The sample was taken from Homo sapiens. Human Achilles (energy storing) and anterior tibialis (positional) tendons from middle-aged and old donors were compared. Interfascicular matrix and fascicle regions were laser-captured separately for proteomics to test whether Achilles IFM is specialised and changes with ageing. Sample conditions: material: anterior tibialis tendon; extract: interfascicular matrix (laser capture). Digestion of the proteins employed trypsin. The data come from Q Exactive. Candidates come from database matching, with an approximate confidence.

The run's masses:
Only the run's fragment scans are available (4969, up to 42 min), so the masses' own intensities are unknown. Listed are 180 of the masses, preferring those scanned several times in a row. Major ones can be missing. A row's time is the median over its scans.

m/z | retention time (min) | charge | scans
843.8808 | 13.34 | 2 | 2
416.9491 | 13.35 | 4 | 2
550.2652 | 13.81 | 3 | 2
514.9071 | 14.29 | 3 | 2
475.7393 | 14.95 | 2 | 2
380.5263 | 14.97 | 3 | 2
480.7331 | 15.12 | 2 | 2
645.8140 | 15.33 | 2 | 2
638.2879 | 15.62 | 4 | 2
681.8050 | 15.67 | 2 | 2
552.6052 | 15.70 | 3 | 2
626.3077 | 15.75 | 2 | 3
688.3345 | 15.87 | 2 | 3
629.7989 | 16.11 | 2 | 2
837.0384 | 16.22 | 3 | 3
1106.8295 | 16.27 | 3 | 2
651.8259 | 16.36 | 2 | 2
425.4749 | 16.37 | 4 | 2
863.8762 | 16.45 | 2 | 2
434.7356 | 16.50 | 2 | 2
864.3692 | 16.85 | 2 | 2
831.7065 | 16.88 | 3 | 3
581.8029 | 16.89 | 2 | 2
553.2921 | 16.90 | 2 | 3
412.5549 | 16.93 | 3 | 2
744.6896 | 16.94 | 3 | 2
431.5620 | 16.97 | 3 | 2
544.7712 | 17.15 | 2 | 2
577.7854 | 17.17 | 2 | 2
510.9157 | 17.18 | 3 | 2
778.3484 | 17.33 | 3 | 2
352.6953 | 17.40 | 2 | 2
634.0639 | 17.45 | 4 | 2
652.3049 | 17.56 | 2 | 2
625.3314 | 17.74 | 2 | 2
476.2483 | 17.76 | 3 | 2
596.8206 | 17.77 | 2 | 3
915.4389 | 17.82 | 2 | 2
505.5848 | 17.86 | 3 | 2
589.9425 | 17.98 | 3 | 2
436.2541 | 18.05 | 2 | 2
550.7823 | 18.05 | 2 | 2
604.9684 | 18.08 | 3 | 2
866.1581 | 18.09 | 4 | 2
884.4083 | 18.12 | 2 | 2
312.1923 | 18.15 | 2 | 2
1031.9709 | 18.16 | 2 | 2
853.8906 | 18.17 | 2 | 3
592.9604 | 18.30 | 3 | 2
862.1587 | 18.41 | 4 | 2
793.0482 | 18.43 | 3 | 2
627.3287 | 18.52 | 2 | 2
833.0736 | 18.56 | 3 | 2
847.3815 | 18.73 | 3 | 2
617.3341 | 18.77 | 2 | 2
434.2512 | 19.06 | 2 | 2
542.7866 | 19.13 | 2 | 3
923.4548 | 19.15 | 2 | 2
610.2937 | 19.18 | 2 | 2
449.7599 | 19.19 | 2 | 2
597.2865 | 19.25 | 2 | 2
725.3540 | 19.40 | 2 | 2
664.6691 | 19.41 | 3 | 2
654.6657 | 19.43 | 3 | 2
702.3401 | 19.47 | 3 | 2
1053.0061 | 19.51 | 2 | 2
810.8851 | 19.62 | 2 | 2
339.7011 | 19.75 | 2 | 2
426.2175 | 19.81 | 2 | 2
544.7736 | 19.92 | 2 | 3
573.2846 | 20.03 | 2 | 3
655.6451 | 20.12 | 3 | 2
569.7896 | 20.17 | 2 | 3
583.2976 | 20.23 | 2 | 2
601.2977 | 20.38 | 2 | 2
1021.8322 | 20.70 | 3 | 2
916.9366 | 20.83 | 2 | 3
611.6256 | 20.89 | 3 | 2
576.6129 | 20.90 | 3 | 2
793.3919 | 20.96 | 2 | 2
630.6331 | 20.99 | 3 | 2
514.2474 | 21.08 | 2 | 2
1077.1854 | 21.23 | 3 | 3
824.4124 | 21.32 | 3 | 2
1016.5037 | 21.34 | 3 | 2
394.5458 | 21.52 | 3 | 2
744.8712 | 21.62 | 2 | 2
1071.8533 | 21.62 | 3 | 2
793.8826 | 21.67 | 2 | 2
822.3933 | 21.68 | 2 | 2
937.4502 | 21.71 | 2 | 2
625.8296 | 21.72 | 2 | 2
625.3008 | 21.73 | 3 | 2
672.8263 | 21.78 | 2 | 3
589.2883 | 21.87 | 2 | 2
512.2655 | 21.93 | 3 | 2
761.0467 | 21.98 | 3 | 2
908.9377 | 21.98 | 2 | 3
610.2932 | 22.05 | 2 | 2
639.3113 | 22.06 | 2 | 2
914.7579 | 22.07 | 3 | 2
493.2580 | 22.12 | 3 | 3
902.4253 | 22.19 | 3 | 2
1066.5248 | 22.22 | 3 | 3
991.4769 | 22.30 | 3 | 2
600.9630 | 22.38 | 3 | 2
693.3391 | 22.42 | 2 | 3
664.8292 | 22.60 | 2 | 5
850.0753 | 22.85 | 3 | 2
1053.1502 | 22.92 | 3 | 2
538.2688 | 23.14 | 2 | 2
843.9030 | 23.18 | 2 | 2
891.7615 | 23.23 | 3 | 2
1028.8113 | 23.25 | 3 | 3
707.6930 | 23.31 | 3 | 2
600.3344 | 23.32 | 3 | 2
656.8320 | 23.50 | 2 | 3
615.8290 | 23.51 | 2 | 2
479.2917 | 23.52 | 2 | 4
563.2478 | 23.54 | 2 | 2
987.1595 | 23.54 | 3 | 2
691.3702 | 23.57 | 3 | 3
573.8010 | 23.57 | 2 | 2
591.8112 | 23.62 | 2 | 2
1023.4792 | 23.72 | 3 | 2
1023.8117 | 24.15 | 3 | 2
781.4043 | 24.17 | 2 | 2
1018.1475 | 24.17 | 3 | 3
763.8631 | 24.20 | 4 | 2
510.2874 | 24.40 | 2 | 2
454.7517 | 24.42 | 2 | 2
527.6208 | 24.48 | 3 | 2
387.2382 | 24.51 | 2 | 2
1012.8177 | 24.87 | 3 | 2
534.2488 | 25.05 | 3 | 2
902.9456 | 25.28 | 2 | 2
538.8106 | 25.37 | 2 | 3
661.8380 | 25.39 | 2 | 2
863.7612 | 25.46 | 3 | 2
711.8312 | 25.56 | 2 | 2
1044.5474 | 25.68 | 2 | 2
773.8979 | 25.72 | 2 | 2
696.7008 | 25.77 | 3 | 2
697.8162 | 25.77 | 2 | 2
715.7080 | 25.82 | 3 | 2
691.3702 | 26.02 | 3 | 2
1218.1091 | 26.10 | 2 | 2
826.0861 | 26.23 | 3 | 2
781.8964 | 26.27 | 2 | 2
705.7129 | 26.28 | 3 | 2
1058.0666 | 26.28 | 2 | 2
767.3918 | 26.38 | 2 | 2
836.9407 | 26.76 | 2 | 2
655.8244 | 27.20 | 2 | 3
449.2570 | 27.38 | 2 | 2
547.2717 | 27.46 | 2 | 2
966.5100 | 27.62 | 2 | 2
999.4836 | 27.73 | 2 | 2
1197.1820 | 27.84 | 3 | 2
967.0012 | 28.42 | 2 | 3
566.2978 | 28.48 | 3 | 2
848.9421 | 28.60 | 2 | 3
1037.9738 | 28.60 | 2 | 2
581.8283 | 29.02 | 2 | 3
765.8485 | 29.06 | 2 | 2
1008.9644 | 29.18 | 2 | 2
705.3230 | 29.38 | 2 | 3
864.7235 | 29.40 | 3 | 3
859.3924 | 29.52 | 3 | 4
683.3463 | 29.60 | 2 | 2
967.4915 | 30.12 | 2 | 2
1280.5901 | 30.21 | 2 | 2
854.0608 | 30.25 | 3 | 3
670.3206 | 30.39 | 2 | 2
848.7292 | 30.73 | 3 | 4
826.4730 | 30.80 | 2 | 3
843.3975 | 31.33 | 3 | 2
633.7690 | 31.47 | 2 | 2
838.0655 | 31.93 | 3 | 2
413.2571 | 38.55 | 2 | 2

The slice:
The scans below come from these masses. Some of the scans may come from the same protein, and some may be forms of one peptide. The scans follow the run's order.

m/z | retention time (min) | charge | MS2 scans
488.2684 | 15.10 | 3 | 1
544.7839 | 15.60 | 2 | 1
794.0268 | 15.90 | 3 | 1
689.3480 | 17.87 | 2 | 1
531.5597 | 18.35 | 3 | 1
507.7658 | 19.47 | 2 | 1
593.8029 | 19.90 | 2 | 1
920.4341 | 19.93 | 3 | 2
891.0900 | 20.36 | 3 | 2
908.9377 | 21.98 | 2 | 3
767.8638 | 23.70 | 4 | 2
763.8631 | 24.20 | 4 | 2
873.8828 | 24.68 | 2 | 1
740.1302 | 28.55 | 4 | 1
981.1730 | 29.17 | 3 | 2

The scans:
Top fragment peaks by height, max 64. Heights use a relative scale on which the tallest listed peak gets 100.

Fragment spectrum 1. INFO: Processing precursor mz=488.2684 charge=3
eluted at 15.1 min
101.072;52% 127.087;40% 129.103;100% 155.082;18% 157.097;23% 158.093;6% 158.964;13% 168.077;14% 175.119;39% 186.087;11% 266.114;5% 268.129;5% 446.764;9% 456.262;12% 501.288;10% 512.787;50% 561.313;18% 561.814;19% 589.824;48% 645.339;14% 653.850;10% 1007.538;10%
Best hit: GVQGPP[+15.9949]GPAGKP[+15.9949]GRR (medium, 75%)
From: Collagen alpha-1(V) chain (COL5A1, P20908), if the peptide is right
Explained peaks: y1 +R 175.119, y4 +P[+15.9949]GR 501.288, y9²⁺ 456.262, y10²⁺ +P[+15.9949] 512.787, y11²⁺ +P 561.313, y12²⁺ +G 589.824, y13²⁺ +Q 653.850, b2 +GV 157.097, y1-NH3 158.093, y10-NH3 1007.538, y13-NH3²⁺ 645.339, b3-NH3 268.129, a2 129.103, internal GP-CO 127.087, internal GP 155.082, internal QG 186.087, Q immonium 101.072, y11²⁺ M+1 561.814

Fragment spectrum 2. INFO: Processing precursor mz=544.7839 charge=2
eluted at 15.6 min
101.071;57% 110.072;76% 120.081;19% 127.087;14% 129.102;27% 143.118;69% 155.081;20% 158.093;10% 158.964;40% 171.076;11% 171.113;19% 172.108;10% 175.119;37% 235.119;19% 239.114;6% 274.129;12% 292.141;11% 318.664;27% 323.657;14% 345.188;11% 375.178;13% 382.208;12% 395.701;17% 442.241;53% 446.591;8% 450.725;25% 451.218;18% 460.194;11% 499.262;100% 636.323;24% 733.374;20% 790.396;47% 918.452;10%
Best hit: GLQGPHGPP[+15.9949]GR (medium, 75%)
From: Collagen alpha-3(V) chain (COL5A3, P25940), if the peptide is right
Explained peaks: y1 +R 175.119, y3 +P[+15.9949]G 345.188, y4 +P 442.241, y5 +G 499.262, y6 +H 636.323, y6²⁺ 318.664, y7 +P 733.374, y8 +G 790.396, y8²⁺ 395.701, y9 +Q 918.452, b2 +GL 171.113, y1-NH3 158.093, y9-NH3²⁺ 451.218, a2 143.118, internal GP-CO 127.087, internal GP 155.081, internal P[+15.9949]G 171.076, internal PH 235.119, internal GPH 292.141, Q immonium 101.071, H immonium 110.072

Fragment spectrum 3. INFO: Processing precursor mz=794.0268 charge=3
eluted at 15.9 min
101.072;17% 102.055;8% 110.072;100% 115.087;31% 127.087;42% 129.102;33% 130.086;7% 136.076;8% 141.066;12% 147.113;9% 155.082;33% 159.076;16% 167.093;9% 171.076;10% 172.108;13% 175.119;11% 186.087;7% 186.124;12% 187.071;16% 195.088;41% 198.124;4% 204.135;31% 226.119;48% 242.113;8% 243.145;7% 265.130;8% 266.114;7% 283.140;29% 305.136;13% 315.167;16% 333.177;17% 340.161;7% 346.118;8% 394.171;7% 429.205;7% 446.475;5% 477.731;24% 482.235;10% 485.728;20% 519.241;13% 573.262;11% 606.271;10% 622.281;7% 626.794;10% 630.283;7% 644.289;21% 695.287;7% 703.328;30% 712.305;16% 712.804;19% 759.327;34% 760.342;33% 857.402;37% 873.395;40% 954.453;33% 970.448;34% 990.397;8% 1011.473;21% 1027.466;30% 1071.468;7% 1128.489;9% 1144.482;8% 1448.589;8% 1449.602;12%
Best hit: GESGNKGEPGSAGPQGPP[+15.9949]GPSGEEGK (low, 45%); else GESGNKGEPGSAGP[+15.9949]QGPPGPSGEEGK (very low, 15%); else GESGNKGEPGSAGPQGP[+15.9949]PGPSGEEGK (very low, 10%)
From: Collagen alpha-2(I) chain (COL1A2, P08123), if the peptide is right
Explained peaks for the first candidate: y1 +K 147.113, y2 +G 204.135, y3 +E 333.177, y3²⁺ 167.093, y5 +GE 519.241, y6 +S 606.271, y7 +P 703.328, y8 +G 760.342, y9 +P[+15.9949] 873.395, y10 +P 970.448, y10²⁺ 485.728, y11 +G 1027.466, y13²⁺ +PQ 626.794, b2 +GE 187.071, b6 573.262, b7 +G 630.283, b8 +E 759.327, b12 1071.468, b13 +G 1128.489, y1-H2O 129.102, y1-NH3 130.086, y2-H2O 186.124, y3-H2O 315.167, a2 159.076, internal AGP 226.119, internal PGS 242.113, internal GPQ 283.140, internal GPQG 340.161, Q immonium 101.072, E immonium 102.055

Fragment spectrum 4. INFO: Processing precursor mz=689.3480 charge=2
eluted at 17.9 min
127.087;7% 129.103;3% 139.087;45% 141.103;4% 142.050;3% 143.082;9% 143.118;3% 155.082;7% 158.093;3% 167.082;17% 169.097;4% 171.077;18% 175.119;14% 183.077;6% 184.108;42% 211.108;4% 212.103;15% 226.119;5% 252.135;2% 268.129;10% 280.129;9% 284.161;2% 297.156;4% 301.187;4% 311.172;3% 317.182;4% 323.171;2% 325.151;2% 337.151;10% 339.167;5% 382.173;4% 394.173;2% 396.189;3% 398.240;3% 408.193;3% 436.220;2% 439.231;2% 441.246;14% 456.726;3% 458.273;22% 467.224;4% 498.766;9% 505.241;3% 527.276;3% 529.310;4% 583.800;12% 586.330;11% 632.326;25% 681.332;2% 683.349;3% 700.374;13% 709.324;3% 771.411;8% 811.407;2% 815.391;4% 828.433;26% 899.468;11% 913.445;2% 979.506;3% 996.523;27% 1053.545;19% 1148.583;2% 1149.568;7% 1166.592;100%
Best hit: unassigned

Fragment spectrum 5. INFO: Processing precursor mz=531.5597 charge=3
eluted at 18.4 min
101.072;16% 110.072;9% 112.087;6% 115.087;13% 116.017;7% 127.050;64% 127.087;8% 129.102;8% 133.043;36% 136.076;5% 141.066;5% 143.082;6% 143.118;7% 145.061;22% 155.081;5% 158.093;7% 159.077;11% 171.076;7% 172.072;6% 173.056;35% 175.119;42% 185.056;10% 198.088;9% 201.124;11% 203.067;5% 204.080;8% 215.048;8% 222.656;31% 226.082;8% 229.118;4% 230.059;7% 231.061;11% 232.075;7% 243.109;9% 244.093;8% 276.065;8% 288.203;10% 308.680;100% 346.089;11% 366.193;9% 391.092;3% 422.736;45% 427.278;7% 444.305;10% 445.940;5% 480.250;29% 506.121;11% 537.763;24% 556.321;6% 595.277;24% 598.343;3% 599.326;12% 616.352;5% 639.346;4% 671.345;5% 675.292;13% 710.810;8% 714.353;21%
Best hit: GDAC[+57.0215]DDDIDGDRIR (high, 99%)
From: Cartilage oligomeric matrix protein (COMP, P49747)
Explained peaks: y1 +R 175.119, y2 +I 288.203, y3 +R 444.305, y3²⁺ 222.656, y5 +GD 616.352, y5²⁺ 308.680, y6²⁺ +D 366.193, y7²⁺ +I 422.736, y8²⁺ +D 480.250, y9²⁺ +D 537.763, y10²⁺ +D 595.277, y11²⁺ +C[+57.0215] 675.292, y12²⁺ +A 710.810, b2 +GD 173.056, b3 +A 244.093, y1-NH3 158.093, y3-NH3 427.278, y5-H2O 598.343, y5-NH3 599.326, y6-NH3 714.353, b3-H2O 226.082, a2 145.061, internal DI-CO 201.124, internal DD-CO 203.067, internal AC[+57.0215]-CO 204.080, internal DI 229.118, internal DD 231.061, internal AC[+57.0215] 232.075, internal C[+57.0215]D 276.065, internal DDD 346.089, internal C[+57.0215]DD 391.092, internal C[+57.0215]DDD 506.121, R-NH3 immonium 112.087, C(cam) immonium 133.043

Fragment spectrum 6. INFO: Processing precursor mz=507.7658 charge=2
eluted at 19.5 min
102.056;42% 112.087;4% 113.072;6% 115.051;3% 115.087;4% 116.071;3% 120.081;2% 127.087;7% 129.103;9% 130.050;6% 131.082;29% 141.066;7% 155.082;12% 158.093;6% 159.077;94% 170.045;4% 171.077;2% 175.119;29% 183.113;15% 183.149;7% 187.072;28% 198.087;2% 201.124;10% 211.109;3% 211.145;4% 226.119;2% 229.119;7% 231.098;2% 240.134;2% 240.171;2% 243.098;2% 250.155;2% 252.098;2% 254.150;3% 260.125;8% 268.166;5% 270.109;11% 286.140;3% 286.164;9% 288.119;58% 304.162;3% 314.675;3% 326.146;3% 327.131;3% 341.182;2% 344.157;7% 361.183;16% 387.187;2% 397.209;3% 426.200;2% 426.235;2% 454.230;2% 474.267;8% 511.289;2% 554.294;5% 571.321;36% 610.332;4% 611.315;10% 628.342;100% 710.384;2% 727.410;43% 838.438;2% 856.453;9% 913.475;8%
Best hit: TGEVGPLGER (high, 99%)
From: Collagen alpha-3(V) chain (COL5A3, P25940)
Explained peaks: y1 +R 175.119, y2 +E 304.162, y3 +G 361.183, y4 +L 474.267, y5 +P 571.321, y5²⁺ 286.164, y6 +G 628.342, y6²⁺ 314.675, y7 +V 727.410, y8 +E 856.453, y9 +G 913.475, b2 +TG 159.077, b3 +E 288.119, b4 +V 387.187, y1-NH3 158.093, y3-NH3 344.157, y5-NH3 554.294, y6-H2O 610.332, y6-NH3 611.315, y7-NH3 710.384, y8-H2O 838.438, b2-H2O 141.066, b3-H2O 270.109, b5-H2O 426.200, a2 131.082, a3 260.125, internal GP-CO 127.087, internal GP 155.082, internal PL-CO 183.149, internal GE 187.072, internal EV-CO 201.124, internal EV-H2O 211.109, internal PL 211.145, internal EV 229.119, internal VGP 254.150, internal GPL 268.166, internal GEV 286.140, internal PLGE 397.209, E immonium 102.056, R-NH3 immonium 112.087

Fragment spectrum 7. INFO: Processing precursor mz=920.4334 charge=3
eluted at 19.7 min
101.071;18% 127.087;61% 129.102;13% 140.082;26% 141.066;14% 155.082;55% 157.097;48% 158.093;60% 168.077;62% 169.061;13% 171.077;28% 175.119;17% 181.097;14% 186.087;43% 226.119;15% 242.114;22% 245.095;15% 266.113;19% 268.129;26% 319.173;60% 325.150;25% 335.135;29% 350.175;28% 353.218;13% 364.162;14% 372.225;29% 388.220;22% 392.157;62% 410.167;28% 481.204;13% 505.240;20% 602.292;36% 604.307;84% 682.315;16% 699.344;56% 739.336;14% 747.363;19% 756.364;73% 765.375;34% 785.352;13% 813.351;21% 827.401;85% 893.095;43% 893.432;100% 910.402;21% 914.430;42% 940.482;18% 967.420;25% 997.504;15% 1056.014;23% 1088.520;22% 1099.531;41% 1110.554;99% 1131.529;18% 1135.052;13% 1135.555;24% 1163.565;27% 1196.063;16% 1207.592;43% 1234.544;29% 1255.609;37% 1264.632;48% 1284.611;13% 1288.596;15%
Best hit: QGPSGASGERGPP[+15.9949]GP[+15.9949]MGPP[+15.9949]GLAGPPGESGR (very low, 15%); else QGPSGASGERGPP[+15.9949]GPM[+15.9949]GPP[+15.9949]GLAGPPGESGR (very low, 15%)
From: Collagen alpha-1(I) chain (COL1A1, P02452), if the peptide is right
Explained peaks for the first candidate: y1 +R 175.119, y3 +SG 319.173, y5 +GE 505.240, y6 +P 602.292, y7 +P 699.344, y7²⁺ 350.175, y8 +G 756.364, y9 +A 827.401, y10 +L 940.482, y11 +G 997.504, y12 +P[+15.9949] 1110.554, y13 +P 1207.592, y13²⁺ 604.307, y14 +G 1264.632, y24²⁺ 1131.529, b2 +QG 186.087, b20²⁺ 910.402, y7-NH3 682.315, y8-NH3 739.336, b2-H2O 168.077, b2-NH3 169.061, b3-NH3 266.113, b5-NH3 410.167, b6-NH3 481.204, b11-NH3 967.420, b14-NH3 1234.544, a1 101.071, a2 158.093, p-H2O³⁺ 914.430, internal GP-CO 127.087, internal GP 155.082, internal P[+15.9949]G 171.077, internal AGP 226.119, internal GPS 242.114, internal P[+15.9949]M 245.095, internal GPP[+15.9949] 268.129, internal GPP[+15.9949]G 325.150

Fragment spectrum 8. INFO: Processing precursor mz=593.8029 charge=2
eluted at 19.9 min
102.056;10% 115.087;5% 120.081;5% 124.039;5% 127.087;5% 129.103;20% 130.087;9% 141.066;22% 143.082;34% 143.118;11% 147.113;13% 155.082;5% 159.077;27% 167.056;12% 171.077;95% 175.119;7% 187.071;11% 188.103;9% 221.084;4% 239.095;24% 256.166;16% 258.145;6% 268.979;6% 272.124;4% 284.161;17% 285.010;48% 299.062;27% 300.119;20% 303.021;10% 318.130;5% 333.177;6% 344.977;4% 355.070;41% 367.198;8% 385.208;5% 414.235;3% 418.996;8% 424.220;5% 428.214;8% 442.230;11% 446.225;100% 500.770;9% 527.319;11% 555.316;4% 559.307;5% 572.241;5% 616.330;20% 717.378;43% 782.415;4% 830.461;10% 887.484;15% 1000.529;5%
Best hit: GEP[+15.9949]GITGLP[+15.9949]GEK (fairly high, 90%)
From: Collagen alpha-2(V) chain (COL5A2, P05997)
Explained peaks: y1 +K 147.113, y3 +GE 333.177, y4 +P[+15.9949] 446.225, y5 +L 559.307, y6 +G 616.330, y7 +T 717.378, y8 +I 830.461, y9 +G 887.484, y10 +P[+15.9949] 1000.529, y10²⁺ 500.770, b2 +GE 187.071, b3 +P[+15.9949] 300.119, y1-H2O 129.103, y1-NH3 130.087, y2-H2O 258.145, y4-H2O 428.214, a2 159.077, a3 272.124, internal P[+15.9949]GI 284.161, internal P[+15.9949]GIT 385.208, internal P[+15.9949]GITG 442.230, internal P[+15.9949]GITGL 555.316, E immonium 102.056

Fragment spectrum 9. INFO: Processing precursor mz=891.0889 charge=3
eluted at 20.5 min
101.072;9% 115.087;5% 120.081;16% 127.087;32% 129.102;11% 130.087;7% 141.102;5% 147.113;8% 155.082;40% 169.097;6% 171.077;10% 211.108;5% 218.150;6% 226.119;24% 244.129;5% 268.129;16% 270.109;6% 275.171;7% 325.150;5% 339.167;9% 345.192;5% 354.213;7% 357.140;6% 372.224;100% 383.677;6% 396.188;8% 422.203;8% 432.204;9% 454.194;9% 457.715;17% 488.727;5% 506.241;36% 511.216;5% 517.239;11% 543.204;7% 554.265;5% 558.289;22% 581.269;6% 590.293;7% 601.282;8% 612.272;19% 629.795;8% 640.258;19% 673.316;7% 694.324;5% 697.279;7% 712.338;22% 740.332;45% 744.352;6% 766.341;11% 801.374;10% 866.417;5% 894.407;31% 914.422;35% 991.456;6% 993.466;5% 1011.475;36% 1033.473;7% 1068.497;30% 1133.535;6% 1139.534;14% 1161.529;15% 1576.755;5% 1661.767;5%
Best hit: GAPGDRGEPGPP[+15.9949]GPAGFAGPP[+15.9949]GADGQPGAK (very low, 35%)
From: Collagen alpha-1(I) chain (COL1A1, P02452), if the peptide is right
Explained peaks: y1 +K 147.113, y2 +A 218.150, y3 +G 275.171, y4 +P 372.224, b3 +GAP 226.119, b6 +GDR 554.265, b8 +GE 740.332, b10 +PG 894.407, b11 +P 991.456, b13 +P[+15.9949]G 1161.529, b13²⁺ 581.269, b14²⁺ +P 629.795, b19 1661.767, y1-H2O 129.102, y1-NH3 130.087, y4-H2O 354.213, y11-NH3 993.466, a2 101.072, a8 712.338, a10 866.417, a13 1133.535, internal GPP[+15.9949] 268.129, internal PGD 270.109, internal GPP[+15.9949]G 325.150, internal P[+15.9949]GPA 339.167, internal P[+15.9949]GAD 357.140, internal P[+15.9949]GPAG 396.188, internal PGPP[+15.9949]G 422.203, internal PP[+15.9949]GAD 454.194, internal PP[+15.9949]GADG 511.216, internal PGDRGE 612.272, F immonium 120.081

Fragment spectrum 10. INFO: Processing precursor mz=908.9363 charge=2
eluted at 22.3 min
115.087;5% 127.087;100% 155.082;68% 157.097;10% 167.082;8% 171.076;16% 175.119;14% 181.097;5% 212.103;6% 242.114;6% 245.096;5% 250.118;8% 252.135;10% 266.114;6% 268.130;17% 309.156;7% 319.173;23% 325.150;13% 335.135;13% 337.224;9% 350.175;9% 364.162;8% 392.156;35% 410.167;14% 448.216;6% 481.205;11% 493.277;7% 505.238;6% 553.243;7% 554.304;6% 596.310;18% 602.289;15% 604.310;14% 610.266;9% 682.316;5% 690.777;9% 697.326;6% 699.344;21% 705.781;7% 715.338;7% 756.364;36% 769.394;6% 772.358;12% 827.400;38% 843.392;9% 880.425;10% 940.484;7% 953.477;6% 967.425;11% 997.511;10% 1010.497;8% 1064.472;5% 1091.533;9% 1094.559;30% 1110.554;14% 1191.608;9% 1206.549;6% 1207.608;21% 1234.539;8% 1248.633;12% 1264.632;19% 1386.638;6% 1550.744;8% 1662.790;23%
Best hit: GPP[+15.9949]GPMGPP[+15.9949]GLAGPPGESGR (low, 60%)
From: Collagen alpha-1(I) chain (COL1A1, P02452), if the peptide is right
Explained peaks: y1 +R 175.119, y3 +SG 319.173, y4 +E 448.216, y5 +G 505.238, y6 +P 602.289, y7 +P 699.344, y8 +G 756.364, y9 +A 827.400, y10 +L 940.484, y11 +G 997.511, y12 +P[+15.9949] 1110.554, y13 +P 1207.608, y13²⁺ 604.310, y14 +G 1264.632, y18 1662.790, y19²⁺ +P 880.425, b2 +GP 155.082, b3 +P[+15.9949] 268.130, b4 +G 325.150, b6 +PM 553.243, b7 +G 610.266, y7-NH3 682.316, b3-H2O 250.118, a2 127.087, internal P[+15.9949]G 171.076, internal GPP 252.135, internal GPPG 309.156

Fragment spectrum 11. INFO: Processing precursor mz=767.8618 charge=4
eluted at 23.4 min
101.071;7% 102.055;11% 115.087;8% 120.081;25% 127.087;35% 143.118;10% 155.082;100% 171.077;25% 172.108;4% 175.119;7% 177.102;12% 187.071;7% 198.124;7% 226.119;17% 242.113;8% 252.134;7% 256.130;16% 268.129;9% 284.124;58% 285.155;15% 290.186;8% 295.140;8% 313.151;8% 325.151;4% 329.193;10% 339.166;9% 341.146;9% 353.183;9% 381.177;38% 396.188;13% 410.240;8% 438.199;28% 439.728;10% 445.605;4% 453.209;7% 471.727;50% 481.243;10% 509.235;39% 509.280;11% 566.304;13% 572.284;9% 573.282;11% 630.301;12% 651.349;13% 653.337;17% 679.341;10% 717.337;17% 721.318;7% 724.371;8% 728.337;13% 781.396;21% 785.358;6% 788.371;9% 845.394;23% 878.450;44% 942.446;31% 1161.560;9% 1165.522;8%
Best hit: GLP[+15.9949]GPP[+15.9949]GAP[+15.9949]GPQGFQGPPGEPGEPGASGPM[+15.9949]GPR (very low, 25%)
From: Collagen alpha-1(I) chain (COL1A1, P02452), if the peptide is right
Explained peaks: y1 +R 175.119, y3 +GP 329.193, y5 +PM[+15.9949] 573.282, y6 +G 630.301, y7 +S 717.337, y8 +A 788.371, y9 +G 845.394, y10 +P 942.446, y10²⁺ 471.727, b8 679.341, y5-CH4SO 509.280, y6-CH4SO 566.304, y7-CH4SO 653.337, y8-CH4SO 724.371, y9-CH4SO 781.396, y10-CH4SO 878.450, y10-CH4SO²⁺ 439.728, y13-CH4SO 1161.560, a2 143.118, a8 651.349, internal PGA 226.119, internal P[+15.9949]GA 242.113, internal GPP 252.134, internal P[+15.9949]GP 268.129, internal PGE 284.124, internal PGAS 313.151, internal GPP[+15.9949]G 325.151, internal PP[+15.9949]GA 339.166, internal GEPG 341.146, internal P[+15.9949]GPP[+15.9949] 381.177, internal P[+15.9949]GPQ 396.188, internal P[+15.9949]GPP[+15.9949]G 438.199, internal P[+15.9949]GPQG 453.209, internal P[+15.9949]GPP[+15.9949]GA 509.235, Q immonium 101.071, E immonium 102.055, F immonium 120.081

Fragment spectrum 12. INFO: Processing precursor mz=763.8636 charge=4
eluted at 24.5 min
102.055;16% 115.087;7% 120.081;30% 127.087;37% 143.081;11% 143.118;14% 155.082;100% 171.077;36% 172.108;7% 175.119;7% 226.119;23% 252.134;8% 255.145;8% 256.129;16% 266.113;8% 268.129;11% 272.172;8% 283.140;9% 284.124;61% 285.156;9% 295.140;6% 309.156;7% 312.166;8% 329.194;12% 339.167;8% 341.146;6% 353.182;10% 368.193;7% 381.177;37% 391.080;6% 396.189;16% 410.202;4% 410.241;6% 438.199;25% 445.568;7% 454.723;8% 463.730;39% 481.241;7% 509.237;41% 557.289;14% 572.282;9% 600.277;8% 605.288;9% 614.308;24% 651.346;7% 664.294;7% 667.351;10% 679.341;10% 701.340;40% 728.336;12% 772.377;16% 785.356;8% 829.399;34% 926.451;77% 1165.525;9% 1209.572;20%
Best hit: GLP[+15.9949]GPP[+15.9949]GAP[+15.9949]GPQGFQGPPGEPGEPGASGPMGPR (very low, 30%)
From: Collagen alpha-1(I) chain (COL1A1, P02452), if the peptide is right
Explained peaks: y1 +R 175.119, y2 +P 272.172, y3 +G 329.194, y5 +PM 557.289, y6 +G 614.308, y7 +S 701.340, y8 +A 772.377, y9 +G 829.399, y10 +P 926.451, y10²⁺ 463.730, y13 +PGE 1209.572, y13²⁺ 605.288, b8 679.341, y2-NH3 255.145, y3-NH3 312.166, y10-H2O²⁺ 454.723, a2 143.118, a8 651.346, internal PGA 226.119, internal GPP 252.134, internal PGE-H2O 266.113, internal P[+15.9949]GP 268.129, internal GPQ 283.140, internal PGE 284.124, internal GPPG 309.156, internal PP[+15.9949]GA 339.167, internal GEPG 341.146, internal P[+15.9949]GPP[+15.9949] 381.177, internal P[+15.9949]GPQ 396.189, internal P[+15.9949]GPP[+15.9949]G 438.199, internal P[+15.9949]GPP[+15.9949]GA 509.237, internal P[+15.9949]GPQGF 600.277, E immonium 102.055, F immonium 120.081

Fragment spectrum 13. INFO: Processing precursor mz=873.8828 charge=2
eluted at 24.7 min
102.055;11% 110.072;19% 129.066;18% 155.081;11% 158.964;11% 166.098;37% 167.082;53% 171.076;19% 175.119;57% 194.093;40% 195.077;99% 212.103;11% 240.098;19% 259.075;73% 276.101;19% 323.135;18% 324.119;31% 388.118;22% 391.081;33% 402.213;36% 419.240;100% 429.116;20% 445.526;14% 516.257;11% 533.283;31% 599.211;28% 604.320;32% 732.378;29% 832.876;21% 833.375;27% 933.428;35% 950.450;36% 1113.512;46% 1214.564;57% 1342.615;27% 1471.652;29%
Best hit: QM[+15.9949]EQTYW[+31.9898]QANPFR (fairly high, 90%)
From: Cartilage oligomeric matrix protein (COMP, P49747)
Explained peaks: y1 +R 175.119, y3 +PF 419.240, y4 +N 533.283, y5 +A 604.320, y6 +Q 732.378, y7 +W[+31.9898] 950.450, y8 +Y 1113.512, y9 +T 1214.564, y10 +Q 1342.615, y11 +E 1471.652, b2 +QM[+15.9949] 276.101, y3-NH3 402.213, y4-NH3 516.257, y7-NH3 933.428, b2-CH4SO 212.103, b2-NH3 259.075, b3-NH3 388.118, E immonium 102.055

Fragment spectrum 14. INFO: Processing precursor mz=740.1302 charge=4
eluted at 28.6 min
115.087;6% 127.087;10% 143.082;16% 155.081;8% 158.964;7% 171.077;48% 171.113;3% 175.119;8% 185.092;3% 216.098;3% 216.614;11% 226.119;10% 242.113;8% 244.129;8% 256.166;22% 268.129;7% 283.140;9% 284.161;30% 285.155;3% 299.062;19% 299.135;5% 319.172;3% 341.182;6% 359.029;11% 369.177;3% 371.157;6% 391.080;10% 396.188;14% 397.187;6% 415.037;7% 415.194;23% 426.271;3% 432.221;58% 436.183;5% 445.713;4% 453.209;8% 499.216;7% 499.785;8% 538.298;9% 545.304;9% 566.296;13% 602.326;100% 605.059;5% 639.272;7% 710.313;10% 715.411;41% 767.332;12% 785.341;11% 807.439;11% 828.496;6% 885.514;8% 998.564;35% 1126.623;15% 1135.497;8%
Best hit: GPSGEAGTAGPP[+15.9949]GTP[+15.9949]GPQGLLGAP[+15.9949]GILGLP[+15.9949]GSR (very low, 35%)
From: Collagen alpha-2(I) chain (COL1A2, P08123), if the peptide is right
Explained peaks: y1 +R 175.119, y3 +GS 319.172, y4 +P[+15.9949] 432.221, y4²⁺ 216.614, y5 +L 545.304, y6 +G 602.326, y7 +L 715.411, y8 +I 828.496, y9 +G 885.514, y10 +P[+15.9949] 998.564, y10²⁺ 499.785, y12 +GA 1126.623, b2 +GP 155.081, b3 +S 242.113, b4 +G 299.135, b6 +EA 499.216, b10 785.341, y4-NH3 415.194, b8-H2O 639.272, b9-H2O 710.313, b10-H2O 767.332, b14-H2O 1135.497, a2 127.087, internal P[+15.9949]G-CO 143.082, internal P[+15.9949]G 171.077, internal GL 171.113, internal PS 185.092, internal PQ 226.119, internal GPP[+15.9949] 268.129, internal GPQ 283.140, internal P[+15.9949]GI 284.161, internal GLP[+15.9949]G 341.182, internal PP[+15.9949]GT 369.177, internal PSGE 371.157, internal P[+15.9949]GPQ 396.188, internal P[+15.9949]GPQG 453.209, internal P[+15.9949]GPQGL 566.296

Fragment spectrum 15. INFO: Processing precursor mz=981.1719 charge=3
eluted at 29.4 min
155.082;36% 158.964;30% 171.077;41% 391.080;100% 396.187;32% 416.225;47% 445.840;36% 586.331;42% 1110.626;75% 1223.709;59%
Best hit: GPSGEAGTAGPP[+15.9949]GTP[+15.9949]GPQGLLGAP[+15.9949]GILGLPGSR (very low, 30%)
From: Collagen alpha-2(I) chain (COL1A2, P08123), if the peptide is right
Explained peaks: y4 416.225, y6 +GL 586.331, y12 1110.626, y13 +L 1223.709, b2 +GP 155.082, internal P[+15.9949]G 171.077, internal P[+15.9949]GPQ 396.187

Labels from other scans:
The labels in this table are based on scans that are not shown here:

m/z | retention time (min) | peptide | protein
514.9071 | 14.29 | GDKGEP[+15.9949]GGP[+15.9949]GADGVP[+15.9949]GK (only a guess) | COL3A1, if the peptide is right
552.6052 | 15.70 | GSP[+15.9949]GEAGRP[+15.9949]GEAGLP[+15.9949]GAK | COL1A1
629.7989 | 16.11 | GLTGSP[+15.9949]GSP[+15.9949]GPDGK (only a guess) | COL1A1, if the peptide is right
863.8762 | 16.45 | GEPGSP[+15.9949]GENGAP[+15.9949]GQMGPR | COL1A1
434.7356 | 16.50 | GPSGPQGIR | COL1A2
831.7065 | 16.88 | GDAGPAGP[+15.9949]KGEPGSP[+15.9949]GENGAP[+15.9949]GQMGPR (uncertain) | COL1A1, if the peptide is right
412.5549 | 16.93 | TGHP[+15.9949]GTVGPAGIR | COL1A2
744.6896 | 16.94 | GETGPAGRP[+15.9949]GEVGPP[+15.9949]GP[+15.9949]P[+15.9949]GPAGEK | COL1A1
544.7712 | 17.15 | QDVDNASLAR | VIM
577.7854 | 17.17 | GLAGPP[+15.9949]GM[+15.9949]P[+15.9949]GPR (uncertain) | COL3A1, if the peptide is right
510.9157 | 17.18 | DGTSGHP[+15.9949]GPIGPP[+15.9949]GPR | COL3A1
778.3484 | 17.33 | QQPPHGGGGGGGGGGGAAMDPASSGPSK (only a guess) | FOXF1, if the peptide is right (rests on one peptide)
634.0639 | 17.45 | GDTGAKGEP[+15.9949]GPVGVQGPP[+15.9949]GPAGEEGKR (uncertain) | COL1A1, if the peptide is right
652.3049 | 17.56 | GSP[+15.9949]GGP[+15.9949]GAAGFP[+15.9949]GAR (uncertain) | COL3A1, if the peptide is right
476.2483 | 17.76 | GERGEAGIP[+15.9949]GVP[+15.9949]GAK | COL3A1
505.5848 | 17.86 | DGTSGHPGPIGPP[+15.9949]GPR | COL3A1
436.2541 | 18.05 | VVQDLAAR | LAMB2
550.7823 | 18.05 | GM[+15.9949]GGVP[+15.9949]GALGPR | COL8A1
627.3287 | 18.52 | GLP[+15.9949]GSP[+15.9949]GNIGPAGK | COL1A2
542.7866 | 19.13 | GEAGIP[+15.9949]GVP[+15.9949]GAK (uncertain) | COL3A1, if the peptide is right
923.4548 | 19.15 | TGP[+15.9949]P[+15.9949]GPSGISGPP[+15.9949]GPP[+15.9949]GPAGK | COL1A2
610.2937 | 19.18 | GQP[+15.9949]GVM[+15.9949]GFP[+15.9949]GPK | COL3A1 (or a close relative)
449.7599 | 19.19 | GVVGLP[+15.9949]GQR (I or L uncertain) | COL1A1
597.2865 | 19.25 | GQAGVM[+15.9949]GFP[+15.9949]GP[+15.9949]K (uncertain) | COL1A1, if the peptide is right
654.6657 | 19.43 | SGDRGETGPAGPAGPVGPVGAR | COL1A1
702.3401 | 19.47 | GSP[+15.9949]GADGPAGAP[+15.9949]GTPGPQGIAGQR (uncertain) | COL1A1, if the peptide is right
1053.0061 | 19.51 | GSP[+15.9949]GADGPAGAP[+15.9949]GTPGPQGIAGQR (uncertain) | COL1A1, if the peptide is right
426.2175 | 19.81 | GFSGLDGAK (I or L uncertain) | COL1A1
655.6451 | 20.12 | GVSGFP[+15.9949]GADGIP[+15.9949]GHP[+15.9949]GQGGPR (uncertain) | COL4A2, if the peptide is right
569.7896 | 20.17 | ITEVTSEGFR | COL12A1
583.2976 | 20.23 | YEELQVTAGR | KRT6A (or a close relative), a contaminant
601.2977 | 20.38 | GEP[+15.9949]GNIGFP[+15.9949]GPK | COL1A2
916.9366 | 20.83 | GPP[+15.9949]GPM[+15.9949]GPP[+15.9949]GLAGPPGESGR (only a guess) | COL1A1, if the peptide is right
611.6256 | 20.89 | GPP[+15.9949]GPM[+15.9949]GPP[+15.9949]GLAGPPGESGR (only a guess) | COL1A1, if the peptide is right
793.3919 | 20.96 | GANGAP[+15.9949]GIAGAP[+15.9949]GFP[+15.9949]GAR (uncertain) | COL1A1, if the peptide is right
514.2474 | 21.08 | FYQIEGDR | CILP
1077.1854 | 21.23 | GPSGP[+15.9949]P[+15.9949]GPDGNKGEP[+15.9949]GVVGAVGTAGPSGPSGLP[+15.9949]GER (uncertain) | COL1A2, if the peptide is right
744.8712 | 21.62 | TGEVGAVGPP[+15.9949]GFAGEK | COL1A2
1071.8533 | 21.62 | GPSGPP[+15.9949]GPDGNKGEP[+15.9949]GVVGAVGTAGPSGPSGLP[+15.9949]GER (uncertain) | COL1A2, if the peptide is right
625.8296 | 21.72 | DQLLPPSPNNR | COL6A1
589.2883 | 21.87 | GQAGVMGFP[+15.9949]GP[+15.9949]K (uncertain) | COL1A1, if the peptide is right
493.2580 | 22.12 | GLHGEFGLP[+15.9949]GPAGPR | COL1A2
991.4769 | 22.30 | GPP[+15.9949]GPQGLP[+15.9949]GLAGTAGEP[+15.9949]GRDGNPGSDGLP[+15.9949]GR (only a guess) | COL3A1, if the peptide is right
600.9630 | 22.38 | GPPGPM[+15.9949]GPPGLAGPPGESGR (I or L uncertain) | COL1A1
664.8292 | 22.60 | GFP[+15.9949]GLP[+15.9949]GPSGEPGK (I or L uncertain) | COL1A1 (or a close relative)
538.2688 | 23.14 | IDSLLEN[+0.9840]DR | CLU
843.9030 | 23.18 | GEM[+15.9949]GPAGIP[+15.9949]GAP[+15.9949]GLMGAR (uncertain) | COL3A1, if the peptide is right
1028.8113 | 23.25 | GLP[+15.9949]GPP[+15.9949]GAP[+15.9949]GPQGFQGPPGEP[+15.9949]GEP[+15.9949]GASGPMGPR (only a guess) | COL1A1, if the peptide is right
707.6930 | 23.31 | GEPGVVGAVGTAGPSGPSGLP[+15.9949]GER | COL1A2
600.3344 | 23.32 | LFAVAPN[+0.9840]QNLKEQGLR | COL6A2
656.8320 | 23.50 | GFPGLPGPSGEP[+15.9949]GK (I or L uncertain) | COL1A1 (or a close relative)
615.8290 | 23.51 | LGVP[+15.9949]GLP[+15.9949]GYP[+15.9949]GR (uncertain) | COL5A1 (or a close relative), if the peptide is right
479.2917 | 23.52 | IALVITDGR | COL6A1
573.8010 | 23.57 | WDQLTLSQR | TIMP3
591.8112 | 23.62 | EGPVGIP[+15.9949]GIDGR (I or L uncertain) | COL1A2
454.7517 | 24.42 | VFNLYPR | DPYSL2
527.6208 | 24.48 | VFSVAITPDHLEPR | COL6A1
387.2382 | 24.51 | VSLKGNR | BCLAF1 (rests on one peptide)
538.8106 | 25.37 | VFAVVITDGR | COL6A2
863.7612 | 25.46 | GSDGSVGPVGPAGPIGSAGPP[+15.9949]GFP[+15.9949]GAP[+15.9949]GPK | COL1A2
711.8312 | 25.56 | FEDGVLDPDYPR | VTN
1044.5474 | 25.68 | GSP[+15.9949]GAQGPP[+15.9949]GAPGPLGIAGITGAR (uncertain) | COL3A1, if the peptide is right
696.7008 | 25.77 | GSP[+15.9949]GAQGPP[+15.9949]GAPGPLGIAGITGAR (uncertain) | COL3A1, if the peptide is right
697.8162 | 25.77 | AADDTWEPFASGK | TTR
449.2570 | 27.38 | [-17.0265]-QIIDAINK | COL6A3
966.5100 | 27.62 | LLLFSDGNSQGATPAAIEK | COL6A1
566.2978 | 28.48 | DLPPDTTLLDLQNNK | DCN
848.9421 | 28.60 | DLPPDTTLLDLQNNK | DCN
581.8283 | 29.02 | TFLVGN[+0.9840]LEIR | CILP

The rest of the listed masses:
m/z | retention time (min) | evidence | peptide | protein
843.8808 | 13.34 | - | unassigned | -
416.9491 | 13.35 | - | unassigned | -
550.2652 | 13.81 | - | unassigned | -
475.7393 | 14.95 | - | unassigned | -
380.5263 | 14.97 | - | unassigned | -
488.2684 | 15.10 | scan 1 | GVQGPP[+15.9949]GPAGKP[+15.9949]GRR (uncertain) | COL5A1, if the peptide is right
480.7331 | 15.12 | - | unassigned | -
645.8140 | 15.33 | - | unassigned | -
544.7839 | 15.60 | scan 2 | GLQGPHGPP[+15.9949]GR (uncertain) | COL5A3, if the peptide is right
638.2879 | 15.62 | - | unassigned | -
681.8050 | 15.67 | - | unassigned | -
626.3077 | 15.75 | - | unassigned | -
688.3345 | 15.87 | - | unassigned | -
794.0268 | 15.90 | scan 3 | GESGNKGEPGSAGPQGPP[+15.9949]GPSGEEGK (only a guess) | COL1A2, if the peptide is right
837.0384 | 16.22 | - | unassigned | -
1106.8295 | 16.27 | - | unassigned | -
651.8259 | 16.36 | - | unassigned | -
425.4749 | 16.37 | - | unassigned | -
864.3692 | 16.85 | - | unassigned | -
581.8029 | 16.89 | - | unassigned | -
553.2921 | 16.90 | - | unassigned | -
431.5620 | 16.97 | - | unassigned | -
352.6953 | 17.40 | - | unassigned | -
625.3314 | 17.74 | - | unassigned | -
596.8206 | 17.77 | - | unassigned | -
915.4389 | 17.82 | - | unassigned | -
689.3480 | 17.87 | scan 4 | unassigned | -
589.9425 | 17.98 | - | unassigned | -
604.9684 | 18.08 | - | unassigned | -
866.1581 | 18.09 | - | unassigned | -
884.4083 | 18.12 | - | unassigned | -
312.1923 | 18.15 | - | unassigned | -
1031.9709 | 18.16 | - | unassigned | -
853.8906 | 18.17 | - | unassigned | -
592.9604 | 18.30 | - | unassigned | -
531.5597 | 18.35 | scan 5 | GDAC[+57.0215]DDDIDGDRIR | COMP
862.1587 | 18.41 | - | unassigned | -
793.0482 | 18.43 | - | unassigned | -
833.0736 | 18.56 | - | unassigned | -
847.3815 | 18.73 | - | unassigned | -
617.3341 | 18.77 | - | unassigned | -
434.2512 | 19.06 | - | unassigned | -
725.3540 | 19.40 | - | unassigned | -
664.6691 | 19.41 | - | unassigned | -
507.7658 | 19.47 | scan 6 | TGEVGPLGER | COL5A3
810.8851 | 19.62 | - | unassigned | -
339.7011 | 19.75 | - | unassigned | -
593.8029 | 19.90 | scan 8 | GEP[+15.9949]GITGLP[+15.9949]GEK | COL5A2
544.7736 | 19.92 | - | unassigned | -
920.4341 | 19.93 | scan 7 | QGPSGASGERGPP[+15.9949]GP[+15.9949]MGPP[+15.9949]GLAGPPGESGR (only a guess) | COL1A1, if the peptide is right
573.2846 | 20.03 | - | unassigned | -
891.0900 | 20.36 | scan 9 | GAPGDRGEPGPP[+15.9949]GPAGFAGPP[+15.9949]GADGQPGAK (only a guess) | COL1A1, if the peptide is right
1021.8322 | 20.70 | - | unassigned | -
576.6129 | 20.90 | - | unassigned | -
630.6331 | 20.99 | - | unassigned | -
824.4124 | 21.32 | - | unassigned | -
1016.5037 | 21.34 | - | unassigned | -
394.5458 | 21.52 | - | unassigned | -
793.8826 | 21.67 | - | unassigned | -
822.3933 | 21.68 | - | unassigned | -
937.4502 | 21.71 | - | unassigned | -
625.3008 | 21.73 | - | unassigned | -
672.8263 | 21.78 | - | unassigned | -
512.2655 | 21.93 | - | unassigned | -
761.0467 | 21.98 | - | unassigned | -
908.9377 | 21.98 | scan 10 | GPP[+15.9949]GPMGPP[+15.9949]GLAGPPGESGR (uncertain) | COL1A1, if the peptide is right
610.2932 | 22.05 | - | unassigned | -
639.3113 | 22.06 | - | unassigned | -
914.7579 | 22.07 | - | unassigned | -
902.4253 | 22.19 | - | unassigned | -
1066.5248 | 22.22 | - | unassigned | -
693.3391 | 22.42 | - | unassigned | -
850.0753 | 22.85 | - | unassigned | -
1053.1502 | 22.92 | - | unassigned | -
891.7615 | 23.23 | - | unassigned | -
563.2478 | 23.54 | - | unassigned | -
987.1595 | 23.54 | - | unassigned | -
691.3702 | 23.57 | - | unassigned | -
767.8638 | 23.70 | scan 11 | GLP[+15.9949]GPP[+15.9949]GAP[+15.9949]GPQGFQGPPGEPGEPGASGPM[+15.9949]GPR (only a guess) | COL1A1, if the peptide is right
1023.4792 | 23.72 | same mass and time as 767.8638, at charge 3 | GLP[+15.9949]GPP[+15.9949]GAP[+15.9949]GPQGFQGPPGEPGEPGASGPM[+15.9949]GPR (only a guess) | COL1A1, if the peptide is right
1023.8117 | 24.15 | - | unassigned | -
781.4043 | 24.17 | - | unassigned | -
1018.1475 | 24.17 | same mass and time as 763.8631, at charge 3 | GLP[+15.9949]GPP[+15.9949]GAP[+15.9949]GPQGFQGPPGEPGEPGASGPMGPR (only a guess) | COL1A1, if the peptide is right
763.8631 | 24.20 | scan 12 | GLP[+15.9949]GPP[+15.9949]GAP[+15.9949]GPQGFQGPPGEPGEPGASGPMGPR (only a guess) | COL1A1, if the peptide is right
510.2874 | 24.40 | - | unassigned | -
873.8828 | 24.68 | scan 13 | QM[+15.9949]EQTYW[+31.9898]QANPFR | COMP
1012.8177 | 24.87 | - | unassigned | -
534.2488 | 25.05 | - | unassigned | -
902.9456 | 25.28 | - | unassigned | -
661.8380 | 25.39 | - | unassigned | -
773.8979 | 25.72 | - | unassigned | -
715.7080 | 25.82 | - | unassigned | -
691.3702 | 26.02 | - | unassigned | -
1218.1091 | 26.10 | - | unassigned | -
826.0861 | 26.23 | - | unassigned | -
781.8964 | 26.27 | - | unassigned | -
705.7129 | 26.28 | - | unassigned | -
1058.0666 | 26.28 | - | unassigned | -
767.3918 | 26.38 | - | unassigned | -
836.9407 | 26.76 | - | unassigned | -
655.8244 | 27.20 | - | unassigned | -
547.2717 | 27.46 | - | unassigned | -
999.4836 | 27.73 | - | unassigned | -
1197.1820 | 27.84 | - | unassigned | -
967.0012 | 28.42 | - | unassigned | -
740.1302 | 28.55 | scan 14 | GPSGEAGTAGPP[+15.9949]GTP[+15.9949]GPQGLLGAP[+15.9949]GILGLP[+15.9949]GSR (only a guess) | COL1A2, if the peptide is right
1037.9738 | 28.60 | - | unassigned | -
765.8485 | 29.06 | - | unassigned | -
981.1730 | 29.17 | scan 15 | GPSGEAGTAGPP[+15.9949]GTP[+15.9949]GPQGLLGAP[+15.9949]GILGLPGSR (only a guess) | COL1A2, if the peptide is right
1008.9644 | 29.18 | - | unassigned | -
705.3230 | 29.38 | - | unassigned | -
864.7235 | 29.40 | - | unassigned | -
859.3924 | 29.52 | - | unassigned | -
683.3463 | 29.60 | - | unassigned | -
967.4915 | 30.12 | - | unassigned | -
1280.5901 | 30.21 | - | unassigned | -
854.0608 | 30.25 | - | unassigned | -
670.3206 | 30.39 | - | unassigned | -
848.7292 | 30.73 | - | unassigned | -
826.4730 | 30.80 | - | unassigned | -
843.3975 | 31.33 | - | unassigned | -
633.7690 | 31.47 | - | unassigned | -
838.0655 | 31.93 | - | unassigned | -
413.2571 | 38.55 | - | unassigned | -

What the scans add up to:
- Scans 5 and 13: 2 peptides of Cartilage oligomeric matrix protein (COMP, P49747). These scans cover residues 368-381 and 616-628 of its 757 residues.